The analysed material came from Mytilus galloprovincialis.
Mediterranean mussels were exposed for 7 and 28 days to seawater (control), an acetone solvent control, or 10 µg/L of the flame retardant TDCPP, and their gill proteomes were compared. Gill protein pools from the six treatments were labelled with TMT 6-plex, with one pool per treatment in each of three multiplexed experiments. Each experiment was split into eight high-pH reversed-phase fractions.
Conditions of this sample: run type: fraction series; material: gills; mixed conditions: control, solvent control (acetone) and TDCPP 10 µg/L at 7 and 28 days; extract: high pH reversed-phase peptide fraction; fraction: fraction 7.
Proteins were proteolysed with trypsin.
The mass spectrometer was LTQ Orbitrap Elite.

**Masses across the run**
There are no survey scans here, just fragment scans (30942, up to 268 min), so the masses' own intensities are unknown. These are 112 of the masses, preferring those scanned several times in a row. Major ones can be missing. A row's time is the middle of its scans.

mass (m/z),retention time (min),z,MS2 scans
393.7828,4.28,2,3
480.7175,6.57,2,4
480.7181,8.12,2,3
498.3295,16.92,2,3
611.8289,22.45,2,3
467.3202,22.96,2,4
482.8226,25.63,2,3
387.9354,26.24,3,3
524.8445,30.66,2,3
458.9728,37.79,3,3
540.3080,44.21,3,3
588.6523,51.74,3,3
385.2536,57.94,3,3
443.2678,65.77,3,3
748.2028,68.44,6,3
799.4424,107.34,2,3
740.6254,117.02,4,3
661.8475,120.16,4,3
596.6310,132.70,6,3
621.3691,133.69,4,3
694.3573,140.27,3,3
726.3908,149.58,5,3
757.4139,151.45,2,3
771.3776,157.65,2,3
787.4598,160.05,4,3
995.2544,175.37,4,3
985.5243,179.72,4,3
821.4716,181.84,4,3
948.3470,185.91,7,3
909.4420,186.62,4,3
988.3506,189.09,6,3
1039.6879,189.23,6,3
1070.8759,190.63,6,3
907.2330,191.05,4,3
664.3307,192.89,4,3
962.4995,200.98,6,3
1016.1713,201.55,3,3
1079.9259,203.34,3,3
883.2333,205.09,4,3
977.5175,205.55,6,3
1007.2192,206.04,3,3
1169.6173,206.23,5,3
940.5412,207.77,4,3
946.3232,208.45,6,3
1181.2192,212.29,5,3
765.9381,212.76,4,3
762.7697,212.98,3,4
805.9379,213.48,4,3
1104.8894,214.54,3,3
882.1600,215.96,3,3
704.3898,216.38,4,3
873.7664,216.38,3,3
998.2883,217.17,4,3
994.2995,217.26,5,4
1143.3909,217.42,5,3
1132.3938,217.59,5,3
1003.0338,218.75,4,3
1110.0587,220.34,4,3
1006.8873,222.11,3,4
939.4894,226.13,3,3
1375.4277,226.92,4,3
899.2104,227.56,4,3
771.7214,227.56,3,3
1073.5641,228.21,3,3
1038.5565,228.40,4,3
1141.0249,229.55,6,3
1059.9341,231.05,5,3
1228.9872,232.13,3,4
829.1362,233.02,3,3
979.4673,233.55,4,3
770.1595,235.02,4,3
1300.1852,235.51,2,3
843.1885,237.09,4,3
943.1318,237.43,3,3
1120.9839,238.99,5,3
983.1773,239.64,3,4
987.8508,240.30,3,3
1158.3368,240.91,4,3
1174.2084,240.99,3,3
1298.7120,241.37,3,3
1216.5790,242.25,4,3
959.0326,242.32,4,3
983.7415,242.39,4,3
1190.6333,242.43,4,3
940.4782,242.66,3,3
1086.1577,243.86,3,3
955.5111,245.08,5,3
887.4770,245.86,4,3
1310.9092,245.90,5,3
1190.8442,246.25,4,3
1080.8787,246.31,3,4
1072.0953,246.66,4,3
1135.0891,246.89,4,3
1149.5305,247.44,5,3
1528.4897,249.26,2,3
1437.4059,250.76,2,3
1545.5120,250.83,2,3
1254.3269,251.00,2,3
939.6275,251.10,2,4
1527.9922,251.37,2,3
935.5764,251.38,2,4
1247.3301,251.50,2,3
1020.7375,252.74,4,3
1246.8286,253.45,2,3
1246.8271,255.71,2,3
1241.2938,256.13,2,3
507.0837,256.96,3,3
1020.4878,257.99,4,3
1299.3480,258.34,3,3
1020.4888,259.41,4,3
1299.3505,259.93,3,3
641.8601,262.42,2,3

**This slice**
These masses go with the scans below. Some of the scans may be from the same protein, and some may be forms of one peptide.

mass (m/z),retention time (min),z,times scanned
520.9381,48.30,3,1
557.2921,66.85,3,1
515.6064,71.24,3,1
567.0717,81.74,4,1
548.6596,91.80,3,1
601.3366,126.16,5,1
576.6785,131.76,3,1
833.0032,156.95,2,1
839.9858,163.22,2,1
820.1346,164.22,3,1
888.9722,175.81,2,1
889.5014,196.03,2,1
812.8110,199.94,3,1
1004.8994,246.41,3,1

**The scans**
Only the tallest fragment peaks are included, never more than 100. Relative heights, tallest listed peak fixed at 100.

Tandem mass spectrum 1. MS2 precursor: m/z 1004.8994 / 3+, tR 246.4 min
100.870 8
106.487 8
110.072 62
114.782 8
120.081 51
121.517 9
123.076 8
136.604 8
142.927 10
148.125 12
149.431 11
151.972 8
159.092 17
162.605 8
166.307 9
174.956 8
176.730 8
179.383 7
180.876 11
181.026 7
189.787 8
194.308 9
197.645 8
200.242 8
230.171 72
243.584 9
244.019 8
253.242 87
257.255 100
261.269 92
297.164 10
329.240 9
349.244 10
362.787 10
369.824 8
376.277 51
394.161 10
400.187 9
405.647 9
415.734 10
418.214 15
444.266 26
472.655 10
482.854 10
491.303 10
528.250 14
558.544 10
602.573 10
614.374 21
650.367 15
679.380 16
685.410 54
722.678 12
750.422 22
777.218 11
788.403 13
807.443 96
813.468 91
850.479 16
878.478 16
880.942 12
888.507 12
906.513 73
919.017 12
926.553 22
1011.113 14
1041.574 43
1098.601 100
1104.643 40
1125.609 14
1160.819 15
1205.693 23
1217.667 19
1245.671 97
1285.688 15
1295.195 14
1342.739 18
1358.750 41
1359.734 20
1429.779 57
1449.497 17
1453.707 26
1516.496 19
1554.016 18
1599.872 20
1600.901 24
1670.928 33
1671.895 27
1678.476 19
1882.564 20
Call: [+229.1629]-VDLGAQIDGFIAVAAHTVVVGASTDK[+229.1629] (0.99)
Source protein: Peptidase M24 domain-containing protein (MGAL_10B088931, A0A8B6DFV3)
Marked peaks: imm(H) (110.07), imm(F) (120.08), whole tag (230.17), b1 (329.24), y1 (376.28), b2 (444.27), y2 (491.30), b4 (614.37), y4 (679.38), b5 (685.41), y5 (750.42), y6 (807.44), b6 (813.47), y7-H2O (888.51), y7 (906.51), b7 (926.55), b8 (1041.57), b9 (1098.60), y9 (1104.64), y10 (1205.69), a10 (1217.67), b10 (1245.67), y11 (1342.74), b11 (1358.75), b12 (1429.78), b15 (1670.93)

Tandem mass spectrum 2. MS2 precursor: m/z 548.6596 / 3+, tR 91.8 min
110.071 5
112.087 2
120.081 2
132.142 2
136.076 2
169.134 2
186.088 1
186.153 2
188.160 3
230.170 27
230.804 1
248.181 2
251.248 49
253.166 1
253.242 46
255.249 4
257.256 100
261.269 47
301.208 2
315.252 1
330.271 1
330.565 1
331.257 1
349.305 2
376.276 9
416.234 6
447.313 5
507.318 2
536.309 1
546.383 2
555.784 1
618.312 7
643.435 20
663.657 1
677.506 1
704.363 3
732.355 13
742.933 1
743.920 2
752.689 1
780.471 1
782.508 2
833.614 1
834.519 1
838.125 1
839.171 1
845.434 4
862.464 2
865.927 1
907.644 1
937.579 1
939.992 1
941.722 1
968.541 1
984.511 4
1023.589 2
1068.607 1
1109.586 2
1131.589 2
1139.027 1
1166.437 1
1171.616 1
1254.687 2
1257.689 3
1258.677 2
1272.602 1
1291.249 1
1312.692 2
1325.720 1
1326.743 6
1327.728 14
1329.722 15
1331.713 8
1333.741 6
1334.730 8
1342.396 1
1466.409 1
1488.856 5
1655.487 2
Call: [+229.1629]-ADMANLRPVAK[+229.1629] (0.99)
Source protein: glutamate synthase (ferredoxin) (MGAL_10B086331, A0A8B6E3G0)
Marked peaks: imm(R-NH3) (112.09), whole tag (230.17), b1 (301.21), y1 (376.28), b2 (416.23), y2 (447.31), y3 (546.38), b4 (618.31), y4 (643.44), a5 (704.36), b5 (732.36), y5-NH3 (782.51), b6 (845.43), b7-NH3 (984.51), y10-NH3 (1326.74)

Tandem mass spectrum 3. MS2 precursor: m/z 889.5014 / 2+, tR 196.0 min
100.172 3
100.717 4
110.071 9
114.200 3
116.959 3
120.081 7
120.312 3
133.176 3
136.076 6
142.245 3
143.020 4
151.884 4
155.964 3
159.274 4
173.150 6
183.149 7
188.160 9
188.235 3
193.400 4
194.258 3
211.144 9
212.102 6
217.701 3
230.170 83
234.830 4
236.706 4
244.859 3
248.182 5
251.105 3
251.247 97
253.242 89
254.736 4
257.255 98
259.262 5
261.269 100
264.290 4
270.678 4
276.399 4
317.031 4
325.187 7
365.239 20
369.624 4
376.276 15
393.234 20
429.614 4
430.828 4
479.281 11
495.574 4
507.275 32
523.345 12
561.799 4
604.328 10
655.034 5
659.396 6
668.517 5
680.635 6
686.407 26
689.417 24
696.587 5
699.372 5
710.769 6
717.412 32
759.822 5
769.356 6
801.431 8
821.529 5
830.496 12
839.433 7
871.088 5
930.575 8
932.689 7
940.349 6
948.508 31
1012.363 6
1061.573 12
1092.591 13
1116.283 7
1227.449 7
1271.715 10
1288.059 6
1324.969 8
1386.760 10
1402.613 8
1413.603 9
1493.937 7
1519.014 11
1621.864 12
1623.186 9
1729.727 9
Call: [+229.1629]-YNPLIFDYFK[+229.1629] (0.99)
Source protein: glutamate synthase (ferredoxin) (MGAL_10B086331, A0A8B6E3G0)
Marked peaks: imm(F) (120.08), imm(Y) (136.08), whole tag (230.17), int NPL (325.19), a1 (365.24), y1 (376.28), b1 (393.23), a2 (479.28), b2 (507.28), y2 (523.35), b3 (604.33), y3 (686.41), a4 (689.42), b4 (717.41), y4 (801.43), b5 (830.50), y5 (948.51), y6 (1061.57), b7 (1092.59), y8 (1271.72)

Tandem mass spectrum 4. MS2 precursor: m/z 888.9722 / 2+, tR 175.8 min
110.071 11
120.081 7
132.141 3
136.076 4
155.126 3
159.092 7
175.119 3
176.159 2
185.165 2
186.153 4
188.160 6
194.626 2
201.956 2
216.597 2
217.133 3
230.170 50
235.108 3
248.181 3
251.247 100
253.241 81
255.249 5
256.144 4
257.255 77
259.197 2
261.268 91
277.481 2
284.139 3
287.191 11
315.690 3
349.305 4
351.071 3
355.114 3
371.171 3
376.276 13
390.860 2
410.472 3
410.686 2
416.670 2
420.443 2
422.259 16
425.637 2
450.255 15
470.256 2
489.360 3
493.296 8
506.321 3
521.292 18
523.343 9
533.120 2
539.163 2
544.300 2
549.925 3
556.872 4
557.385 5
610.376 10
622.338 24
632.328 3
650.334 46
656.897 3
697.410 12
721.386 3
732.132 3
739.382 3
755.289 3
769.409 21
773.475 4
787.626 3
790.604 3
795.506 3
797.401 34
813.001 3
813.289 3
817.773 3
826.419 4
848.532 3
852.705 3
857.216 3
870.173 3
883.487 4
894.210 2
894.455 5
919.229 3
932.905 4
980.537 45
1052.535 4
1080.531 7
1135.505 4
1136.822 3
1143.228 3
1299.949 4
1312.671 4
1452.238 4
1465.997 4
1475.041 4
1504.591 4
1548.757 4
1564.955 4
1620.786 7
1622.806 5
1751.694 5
Call: [+229.1629]-GYAEFPWSSFK[+229.1629] (0.99)
Source protein: Outer membrane protein insertion porin family (MGAL_10B019487, A0A8B6BL78)
Marked peaks: imm(F) (120.08), imm(Y) (136.08), imm(W) (159.09), whole tag (230.17), a1 (259.20), b1 (287.19), int PWS (371.17), y1 (376.28), a2 (422.26), b2 (450.26), a3 (493.30), y2-NH3 (506.32), b3 (521.29), y2 (523.34), y3 (610.38), a4 (622.34), b4-H2O (632.33), b4 (650.33), y4 (697.41), a5 (769.41), b5 (797.40), y5 (883.49), b6 (894.46), y6 (980.54), a7 (1052.54), b7 (1080.53)

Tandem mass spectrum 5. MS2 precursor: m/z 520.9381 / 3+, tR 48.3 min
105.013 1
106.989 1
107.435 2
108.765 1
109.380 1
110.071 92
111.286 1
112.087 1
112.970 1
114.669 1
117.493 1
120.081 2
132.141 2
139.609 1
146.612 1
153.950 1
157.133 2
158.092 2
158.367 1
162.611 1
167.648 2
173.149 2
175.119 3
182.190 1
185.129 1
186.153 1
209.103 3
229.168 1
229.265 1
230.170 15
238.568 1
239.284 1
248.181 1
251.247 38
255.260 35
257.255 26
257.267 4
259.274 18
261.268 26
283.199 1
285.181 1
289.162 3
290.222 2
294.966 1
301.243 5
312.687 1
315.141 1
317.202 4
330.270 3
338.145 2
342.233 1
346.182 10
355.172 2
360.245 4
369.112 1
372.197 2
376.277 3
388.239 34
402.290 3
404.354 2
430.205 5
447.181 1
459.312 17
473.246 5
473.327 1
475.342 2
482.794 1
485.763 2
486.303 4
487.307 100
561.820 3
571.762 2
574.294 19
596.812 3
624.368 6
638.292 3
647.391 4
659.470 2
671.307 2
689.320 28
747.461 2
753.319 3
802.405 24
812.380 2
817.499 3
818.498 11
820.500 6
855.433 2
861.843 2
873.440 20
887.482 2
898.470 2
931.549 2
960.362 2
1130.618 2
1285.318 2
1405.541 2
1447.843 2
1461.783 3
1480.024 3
Call: [+229.1629]-SAVHALDTTM[+15.9949]GGR (0.99)
Source protein: Anaphase-promoting complex subunit 4-like WD40 domain-containing protein (MGAL_10B028271, A0A8B6BXY5)
Marked peaks: imm(H) (110.07), imm(R-NH3) (112.09), y1-NH3 (158.09), y1 (175.12), whole tag (230.17), y3 (289.16), b4 2+ (312.69), b1 (317.20), a2 (360.25), y4-CH4SO (372.20), b2 (388.24), a3 (459.31), y5-CH4SO (473.25), b3 (487.31), y6-CH4SO (574.29), b4 (624.37), y6 (638.29), y7-CH4SO (689.32), y7 (753.32), y8-CH4SO (802.41), y9-CH4SO (873.44)

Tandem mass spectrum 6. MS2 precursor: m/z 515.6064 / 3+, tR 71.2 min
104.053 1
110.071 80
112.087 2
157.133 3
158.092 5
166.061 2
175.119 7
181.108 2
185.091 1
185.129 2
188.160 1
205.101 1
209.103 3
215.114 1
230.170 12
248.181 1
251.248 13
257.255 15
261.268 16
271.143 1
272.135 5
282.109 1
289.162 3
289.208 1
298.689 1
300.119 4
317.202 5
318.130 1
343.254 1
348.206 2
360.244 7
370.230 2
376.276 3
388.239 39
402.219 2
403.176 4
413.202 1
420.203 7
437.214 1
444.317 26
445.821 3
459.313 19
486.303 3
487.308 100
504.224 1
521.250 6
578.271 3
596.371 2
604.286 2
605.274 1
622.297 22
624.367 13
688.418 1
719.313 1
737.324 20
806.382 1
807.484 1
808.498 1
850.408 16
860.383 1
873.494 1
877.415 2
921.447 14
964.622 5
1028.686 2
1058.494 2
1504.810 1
Against scan 5, this peptide measures about 16.00 Da lighter. Shared peaks include that scan's b1, b2, b3, b4, y1 and y3. Shifted by that mass: scan 5's y6 to 622.30, y7 to 737.32.
Call: [+229.1629]-SAVHALDTTMGGR (0.99)
Source protein: Anaphase-promoting complex subunit 4-like WD40 domain-containing protein (MGAL_10B028271, A0A8B6BXY5)
Marked peaks: imm(M) (104.05), imm(H) (110.07), imm(R-NH3) (112.09), int AL-CO (157.13), y1-NH3 (158.09), y1 (175.12), int HA-CO (181.11), int AL (185.13), int HA (209.10), y2-NH3 (215.11), whole tag (230.17), y3-NH3 (272.14), y3 (289.16), a1 (289.21), int DTT-H2O (300.12), b1 (317.20), int DTT (318.13), b5 2+ (348.21), a2 (360.24), b2-H2O (370.23), b2 (388.24), y4-NH3 (403.18), y4 (420.20), int HALD (437.21), a3 (459.31), b3 (487.31), y5-NH3 (504.22), y5 (521.25), a4 (596.37), y6-H2O (604.29), y6-NH3 (605.27), y6 (622.30), b4 (624.37), y7-H2O (719.31), y7 (737.32), y8 (850.41), y9 (921.45)

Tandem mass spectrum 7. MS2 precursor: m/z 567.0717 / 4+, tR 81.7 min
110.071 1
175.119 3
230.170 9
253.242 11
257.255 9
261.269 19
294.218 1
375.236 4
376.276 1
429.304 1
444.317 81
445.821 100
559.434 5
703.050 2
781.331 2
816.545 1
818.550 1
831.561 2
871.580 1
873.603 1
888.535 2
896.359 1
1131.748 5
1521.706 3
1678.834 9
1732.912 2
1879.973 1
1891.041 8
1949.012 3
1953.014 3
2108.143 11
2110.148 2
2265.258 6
Call: [+229.1629]-K[+229.1629]PNTIK[+229.1629]DC[+57.0215]MDVTR (0.90)
Source protein: Fibrinogen C-terminal domain-containing protein (MGAL_10B041705, A0A8B6FCI8)
Marked peaks: y1 (175.12), whole tag (230.17), b1 2+ (294.22), y3 (375.24), a1 (559.43), y6 (781.33), y7 (896.36), y12 (1678.83), b10 (1891.04), precursor (2265.26)

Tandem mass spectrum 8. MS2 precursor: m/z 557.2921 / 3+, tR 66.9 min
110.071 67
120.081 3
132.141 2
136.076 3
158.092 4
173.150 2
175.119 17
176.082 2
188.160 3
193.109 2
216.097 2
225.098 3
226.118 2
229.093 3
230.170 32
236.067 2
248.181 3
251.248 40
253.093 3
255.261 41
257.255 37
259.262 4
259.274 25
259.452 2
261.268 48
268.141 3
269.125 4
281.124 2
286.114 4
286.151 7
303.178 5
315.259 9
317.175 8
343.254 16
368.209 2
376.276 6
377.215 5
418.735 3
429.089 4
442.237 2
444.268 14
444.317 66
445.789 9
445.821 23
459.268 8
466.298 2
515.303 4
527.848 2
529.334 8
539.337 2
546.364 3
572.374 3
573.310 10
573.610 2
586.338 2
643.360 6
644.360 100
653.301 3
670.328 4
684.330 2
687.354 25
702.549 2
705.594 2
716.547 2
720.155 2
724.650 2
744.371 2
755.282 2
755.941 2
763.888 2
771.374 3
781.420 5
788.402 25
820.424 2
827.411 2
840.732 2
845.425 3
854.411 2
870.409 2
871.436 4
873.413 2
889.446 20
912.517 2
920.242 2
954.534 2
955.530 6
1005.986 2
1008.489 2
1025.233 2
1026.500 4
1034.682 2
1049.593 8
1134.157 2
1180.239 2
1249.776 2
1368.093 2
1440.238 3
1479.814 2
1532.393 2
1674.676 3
Call: [+229.1629]-IWDHTTNNGVQR (0.99)
Source protein: Anaphase-promoting complex subunit 4-like WD40 domain-containing protein (MGAL_10B028271, A0A8B6BXY5)
Marked peaks: imm(H) (110.07), y1-NH3 (158.09), y1 (175.12), whole tag (230.17), int NNG (286.11), y2-NH3 (286.15), y2 (303.18), a1 (315.26), b1 (343.25), y4-NH3 (442.24), y4 (459.27), b2 (529.33), y5 (573.31), b3 (644.36), y6-NH3 (670.33), y6 (687.35), y7-NH3 (771.37), b4 (781.42), y7 (788.40), y8-H2O (871.44), y8 (889.45), y9-H2O (1008.49), y9 (1026.50)

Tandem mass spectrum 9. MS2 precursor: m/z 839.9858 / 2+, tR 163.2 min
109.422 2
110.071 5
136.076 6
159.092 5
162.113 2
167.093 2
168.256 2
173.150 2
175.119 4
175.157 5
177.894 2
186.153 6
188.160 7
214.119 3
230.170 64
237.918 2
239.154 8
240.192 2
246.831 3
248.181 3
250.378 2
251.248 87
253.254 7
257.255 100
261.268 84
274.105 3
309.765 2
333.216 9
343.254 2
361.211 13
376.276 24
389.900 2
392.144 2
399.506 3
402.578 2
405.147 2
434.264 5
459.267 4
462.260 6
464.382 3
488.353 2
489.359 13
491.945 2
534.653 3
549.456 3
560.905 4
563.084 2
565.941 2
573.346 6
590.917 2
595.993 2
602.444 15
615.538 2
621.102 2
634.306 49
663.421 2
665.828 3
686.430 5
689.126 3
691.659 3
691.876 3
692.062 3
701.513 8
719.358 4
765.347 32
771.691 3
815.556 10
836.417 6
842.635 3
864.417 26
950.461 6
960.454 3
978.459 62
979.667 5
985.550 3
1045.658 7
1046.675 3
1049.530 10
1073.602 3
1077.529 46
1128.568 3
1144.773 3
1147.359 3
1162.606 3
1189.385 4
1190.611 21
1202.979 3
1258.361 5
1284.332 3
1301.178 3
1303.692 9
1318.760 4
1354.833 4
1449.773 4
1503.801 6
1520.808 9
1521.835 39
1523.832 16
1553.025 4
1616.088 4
Call: [+229.1629]-MTGDMVNVILK[+229.1629] (0.99)
Source protein: Peptidase M24 domain-containing protein (MGAL_10B088931, A0A8B6DFV3)
Marked peaks: whole tag (230.17), int TGD (274.11), a1 (333.22), b1 (361.21), y1 (376.28), int TGDM (405.15), a2 (434.26), b2 (462.26), y2 (489.36), y3 (602.44), b4 (634.31), y4 (701.51), b5 (765.35), y5 (815.56), a6 (836.42), b6 (864.42), a7 (950.46), b7-H2O (960.45), b7 (978.46), y7 (1045.66), a8 (1049.53), b8 (1077.53), b9 (1190.61), b10 (1303.69), y10 (1318.76)

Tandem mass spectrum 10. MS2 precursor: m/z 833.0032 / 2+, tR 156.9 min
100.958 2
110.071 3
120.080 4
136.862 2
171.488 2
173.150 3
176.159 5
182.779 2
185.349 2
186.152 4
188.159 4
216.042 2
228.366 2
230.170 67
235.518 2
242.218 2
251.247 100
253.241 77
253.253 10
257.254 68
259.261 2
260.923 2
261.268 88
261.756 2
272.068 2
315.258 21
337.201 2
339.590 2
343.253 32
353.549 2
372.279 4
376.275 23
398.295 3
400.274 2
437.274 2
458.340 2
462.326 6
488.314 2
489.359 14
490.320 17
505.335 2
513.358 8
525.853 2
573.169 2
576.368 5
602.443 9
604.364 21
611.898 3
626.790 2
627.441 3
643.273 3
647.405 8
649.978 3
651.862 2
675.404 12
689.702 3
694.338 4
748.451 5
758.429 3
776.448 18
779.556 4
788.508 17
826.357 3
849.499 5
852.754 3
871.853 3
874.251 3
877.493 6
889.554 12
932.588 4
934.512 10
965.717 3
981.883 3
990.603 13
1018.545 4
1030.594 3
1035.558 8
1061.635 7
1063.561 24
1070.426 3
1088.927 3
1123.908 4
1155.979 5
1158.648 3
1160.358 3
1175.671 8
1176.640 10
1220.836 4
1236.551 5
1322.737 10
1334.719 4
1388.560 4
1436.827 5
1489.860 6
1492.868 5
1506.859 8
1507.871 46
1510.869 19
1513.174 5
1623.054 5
Call: [+229.1629]-LFNATTGELLK[+229.1629] (0.99)
Source protein: Anaphase-promoting complex subunit 4-like WD40 domain-containing protein (MGAL_10B028271, A0A8B6BXY5)
Marked peaks: imm(F) (120.08), whole tag (230.17), a1 (315.26), b1 (343.25), y1 (376.28), a2 (462.33), y2 (489.36), b2 (490.32), a3 (576.37), y3 (602.44), b3 (604.36), a4 (647.41), b4 (675.40), a5 (748.45), b5-H2O (758.43), b5 (776.45), y5 (788.51), a6 (849.50), b6 (877.49), y6 (889.55), b7 (934.51), y7 (990.60), a8 (1035.56), y8 (1061.64), b8 (1063.56), b9-H2O (1158.65), y9 (1175.67), b9 (1176.64), y10 (1322.74)

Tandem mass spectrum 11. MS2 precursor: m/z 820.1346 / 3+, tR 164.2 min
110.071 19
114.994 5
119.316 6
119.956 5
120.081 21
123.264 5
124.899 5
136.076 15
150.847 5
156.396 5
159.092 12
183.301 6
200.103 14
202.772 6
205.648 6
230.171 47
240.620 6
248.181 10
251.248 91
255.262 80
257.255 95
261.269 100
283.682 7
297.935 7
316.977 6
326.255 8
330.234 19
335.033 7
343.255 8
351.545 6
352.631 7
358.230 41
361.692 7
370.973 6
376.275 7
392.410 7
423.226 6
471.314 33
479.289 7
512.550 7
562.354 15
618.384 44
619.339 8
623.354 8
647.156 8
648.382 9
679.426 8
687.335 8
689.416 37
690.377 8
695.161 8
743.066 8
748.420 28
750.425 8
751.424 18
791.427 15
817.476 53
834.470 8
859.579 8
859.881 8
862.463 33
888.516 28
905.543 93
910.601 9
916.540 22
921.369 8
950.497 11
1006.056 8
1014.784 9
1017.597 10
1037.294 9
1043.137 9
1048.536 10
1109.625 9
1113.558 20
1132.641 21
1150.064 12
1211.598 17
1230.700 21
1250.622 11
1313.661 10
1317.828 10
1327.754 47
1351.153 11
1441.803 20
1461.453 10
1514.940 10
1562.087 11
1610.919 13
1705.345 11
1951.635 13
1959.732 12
Call: [+229.1629]-QLFAQVTNPPIDPFREK[+229.1629] (0.99)
Source protein: glutamate synthase (ferredoxin) (MGAL_10B086331, A0A8B6E3G0)
Marked peaks: imm(F) (120.08), whole tag (230.17), a1 (330.23), b1 (358.23), y1 (376.28), int PPID (423.23), b2 (471.31), b3 (618.38), b4 (689.42), b5 (817.48), y5-NH3 (888.52), y5 (905.54), b6 (916.54), b7 (1017.60), y8 (1230.70), y9 (1327.75), y10 (1441.80)
Apparently also in the isolation window: [+229.1629]-ANFGATAWYHYDC[+57.0215]IWK[+229.1629] (3+), giving y2 (562.35), b4 (619.34), b5 (690.38), b6 (791.43), b7 (862.46), y5 (950.50), b8 (1048.54), y6 (1113.56), b9 (1211.60), y7 (1250.62)

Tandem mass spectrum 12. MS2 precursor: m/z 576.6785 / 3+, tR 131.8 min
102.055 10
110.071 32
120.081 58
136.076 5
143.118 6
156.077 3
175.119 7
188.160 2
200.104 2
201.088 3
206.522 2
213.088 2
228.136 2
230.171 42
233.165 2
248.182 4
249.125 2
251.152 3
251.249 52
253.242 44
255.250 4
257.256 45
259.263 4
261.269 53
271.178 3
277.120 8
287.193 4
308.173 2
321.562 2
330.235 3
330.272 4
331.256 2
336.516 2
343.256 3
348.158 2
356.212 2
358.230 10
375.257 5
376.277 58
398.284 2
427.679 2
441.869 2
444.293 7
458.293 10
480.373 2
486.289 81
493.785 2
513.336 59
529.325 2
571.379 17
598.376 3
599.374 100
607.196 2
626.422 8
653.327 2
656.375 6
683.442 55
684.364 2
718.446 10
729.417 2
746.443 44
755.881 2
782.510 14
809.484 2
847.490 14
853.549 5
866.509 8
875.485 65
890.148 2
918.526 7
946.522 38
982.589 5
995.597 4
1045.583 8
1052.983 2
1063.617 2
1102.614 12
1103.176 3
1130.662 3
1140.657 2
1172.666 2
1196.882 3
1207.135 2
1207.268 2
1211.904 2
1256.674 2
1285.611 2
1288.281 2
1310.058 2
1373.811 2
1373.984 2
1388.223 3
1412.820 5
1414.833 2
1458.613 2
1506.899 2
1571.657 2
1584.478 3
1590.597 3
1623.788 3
Call: [+229.1629]-GAQIFEAVGLHK[+229.1629] (0.99)
Source protein: glutamate synthase (ferredoxin) (MGAL_10B086331, A0A8B6E3G0)
Marked peaks: imm(E) (102.06), imm(H) (110.07), imm(F) (120.08), int AQ (200.10), int EA (201.09), int AVG (228.14), whole tag (230.17), int FE-CO (249.13), int LH (251.15), int FE (277.12), b1 (287.19), int GLH (308.17), a2 (330.24), int FEA (348.16), b2 (358.23), y1 (376.28), a3 (458.29), b3 (486.29), y2 (513.34), a4 (571.38), b4 (599.37), y3 (626.42), y4 (683.44), a5 (718.45), b5-NH3 (729.42), b5 (746.44), y5 (782.51), a6 (847.49), y6 (853.55), b6 (875.49), a7 (918.53), b7 (946.52), y7 (982.59), b8 (1045.58), b9 (1102.61)

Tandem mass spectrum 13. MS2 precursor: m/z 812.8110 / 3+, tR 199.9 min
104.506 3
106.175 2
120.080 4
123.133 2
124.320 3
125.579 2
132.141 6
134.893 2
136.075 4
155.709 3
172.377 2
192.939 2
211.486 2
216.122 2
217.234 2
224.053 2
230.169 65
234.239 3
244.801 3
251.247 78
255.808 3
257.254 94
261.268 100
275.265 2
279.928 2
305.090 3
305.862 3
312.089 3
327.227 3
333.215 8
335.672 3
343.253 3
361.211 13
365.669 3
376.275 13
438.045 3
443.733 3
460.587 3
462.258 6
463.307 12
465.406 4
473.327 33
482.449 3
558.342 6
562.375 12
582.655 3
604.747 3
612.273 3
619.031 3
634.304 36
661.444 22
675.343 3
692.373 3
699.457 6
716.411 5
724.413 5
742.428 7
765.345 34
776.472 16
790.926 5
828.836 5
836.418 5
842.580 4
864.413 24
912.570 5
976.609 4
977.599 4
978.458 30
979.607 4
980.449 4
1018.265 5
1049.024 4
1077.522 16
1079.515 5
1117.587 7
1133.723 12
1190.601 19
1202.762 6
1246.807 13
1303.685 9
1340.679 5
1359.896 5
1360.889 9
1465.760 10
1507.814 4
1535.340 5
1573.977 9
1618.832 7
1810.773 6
Compared with scan 9, the neutral mass is about 757.45 Da heavier. Shared peaks include scan 9's b4, b5, b6, b7, b8, b9, b10 and y1. Moved by the same mass: that scan's y2 to 1246.81 (y7 here), y3 to 1359.90 (y8 here).
Call: [+229.1629]-MTGDMVNVILK[+229.1629]DVVSK[+229.1629] (0.99)
Source protein: Peptidase M24 domain-containing protein (MGAL_10B088931, A0A8B6DFV3)
Marked peaks: whole tag (230.17), a1 (333.22), b1 (361.21), y1 (376.28), b2 (462.26), y2 (463.31), y3 (562.38), b4 (634.30), y4 (661.44), int ILK[+229.1629]D (699.46), b5 (765.35), y5 (776.47), a6 (836.42), b6 (864.41), b7 (978.46), b8 (1077.52), y6 (1133.72), b9 (1190.60), y7 (1246.81), b10 (1303.69), y8 (1359.90)

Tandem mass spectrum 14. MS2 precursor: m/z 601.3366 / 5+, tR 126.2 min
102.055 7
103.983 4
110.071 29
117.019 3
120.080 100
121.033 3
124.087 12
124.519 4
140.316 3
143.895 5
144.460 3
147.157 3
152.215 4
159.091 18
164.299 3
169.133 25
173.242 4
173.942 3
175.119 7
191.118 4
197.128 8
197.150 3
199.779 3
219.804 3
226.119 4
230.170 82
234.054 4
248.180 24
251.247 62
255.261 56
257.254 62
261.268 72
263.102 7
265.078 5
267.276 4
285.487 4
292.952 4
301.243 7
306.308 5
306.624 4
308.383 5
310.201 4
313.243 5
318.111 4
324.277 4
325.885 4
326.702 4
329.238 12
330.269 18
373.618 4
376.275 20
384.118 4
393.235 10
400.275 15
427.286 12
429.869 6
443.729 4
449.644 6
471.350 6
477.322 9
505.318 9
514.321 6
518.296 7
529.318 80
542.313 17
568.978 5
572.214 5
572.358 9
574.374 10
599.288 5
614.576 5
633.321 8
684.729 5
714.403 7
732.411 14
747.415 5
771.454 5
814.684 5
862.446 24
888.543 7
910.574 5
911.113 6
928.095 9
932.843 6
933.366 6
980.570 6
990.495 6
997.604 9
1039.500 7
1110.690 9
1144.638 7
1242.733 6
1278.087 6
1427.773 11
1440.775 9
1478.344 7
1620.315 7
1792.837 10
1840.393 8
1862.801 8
Call: [+229.1629]-VAEAFDC[+57.0215]K[+229.1629]PVEGMLSHQLK[+229.1629]R (0.99)
Source protein: Peptidase M24 domain-containing protein (MGAL_10B088931, A0A8B6DFV3)
Marked peaks: imm(E) (102.06), imm(H) (110.07), imm(F) (120.08), y1 (175.12), whole tag (230.17), a1 (301.24), int EGM (318.11), b1 (329.24), b2 (400.28), b3 (529.32), int DC[+57.0215]K[+229.1629] (633.32), y10 2+ (714.40), b5 (747.42), b6 (862.45), y5 (910.57), y6-NH3 (980.57), y6 (997.60), y7 (1110.69), y10 (1427.77)

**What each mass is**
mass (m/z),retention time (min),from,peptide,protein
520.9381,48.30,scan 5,[+229.1629]-SAVHALDTTM[+15.9949]GGR,Anaphase-promoting complex subunit 4-like WD40 domain-containing protein (A0A8B6BXY5)
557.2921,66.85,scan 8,[+229.1629]-IWDHTTNNGVQR,Anaphase-promoting complex subunit 4-like WD40 domain-containing protein (A0A8B6BXY5)
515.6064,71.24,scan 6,[+229.1629]-SAVHALDTTMGGR,Anaphase-promoting complex subunit 4-like WD40 domain-containing protein (A0A8B6BXY5)
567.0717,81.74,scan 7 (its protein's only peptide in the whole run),[+229.1629]-K[+229.1629]PNTIK[+229.1629]DC[+57.0215]MDVTR,Fibrinogen C-terminal domain-containing protein (A0A8B6FCI8) (rests on one peptide)
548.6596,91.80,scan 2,[+229.1629]-ADMANLRPVAK[+229.1629],glutamate synthase (ferredoxin) (A0A8B6E3G0)
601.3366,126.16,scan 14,[+229.1629]-VAEAFDC[+57.0215]K[+229.1629]PVEGMLSHQLK[+229.1629]R,Peptidase M24 domain-containing protein (A0A8B6DFV3)
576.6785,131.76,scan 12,[+229.1629]-GAQIFEAVGLHK[+229.1629],glutamate synthase (ferredoxin) (A0A8B6E3G0)
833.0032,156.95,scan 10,[+229.1629]-LFNATTGELLK[+229.1629],Anaphase-promoting complex subunit 4-like WD40 domain-containing protein (A0A8B6BXY5)
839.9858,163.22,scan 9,[+229.1629]-MTGDMVNVILK[+229.1629],Peptidase M24 domain-containing protein (A0A8B6DFV3)
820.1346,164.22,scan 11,[+229.1629]-QLFAQVTNPPIDPFREK[+229.1629],glutamate synthase (ferredoxin) (A0A8B6E3G0)
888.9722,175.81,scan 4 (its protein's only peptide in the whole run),[+229.1629]-GYAEFPWSSFK[+229.1629],Outer membrane protein insertion porin family (A0A8B6BL78) (rests on one peptide)
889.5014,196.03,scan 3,[+229.1629]-YNPLIFDYFK[+229.1629],glutamate synthase (ferredoxin) (A0A8B6E3G0)
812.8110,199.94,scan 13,[+229.1629]-MTGDMVNVILK[+229.1629]DVVSK[+229.1629],Peptidase M24 domain-containing protein (A0A8B6DFV3)
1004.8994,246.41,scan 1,[+229.1629]-VDLGAQIDGFIAVAAHTVVVGASTDK[+229.1629],Peptidase M24 domain-containing protein (A0A8B6DFV3)

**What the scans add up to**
- Scans 1, 9, 13 and 14: 4 peptides of Peptidase M24 domain-containing protein (MGAL_10B088931, A0A8B6DFV3). These scans cover residues 22-37, 107-132 and 172-191 of its 387 residues.
- Scans 2, 3, 11 and 12: 4 peptides of glutamate synthase (ferredoxin) (MGAL_10B086331, A0A8B6E3G0). These scans cover residues 472-482, 564-590 and 797-808 of its 1465 residues.
- Scans 5, 6, 8 and 10: 3 peptides of Anaphase-promoting complex subunit 4-like WD40 domain-containing protein (MGAL_10B028271, A0A8B6BXY5). These scans cover residues 67-77, 210-221 and 315-327 of its 344 residues.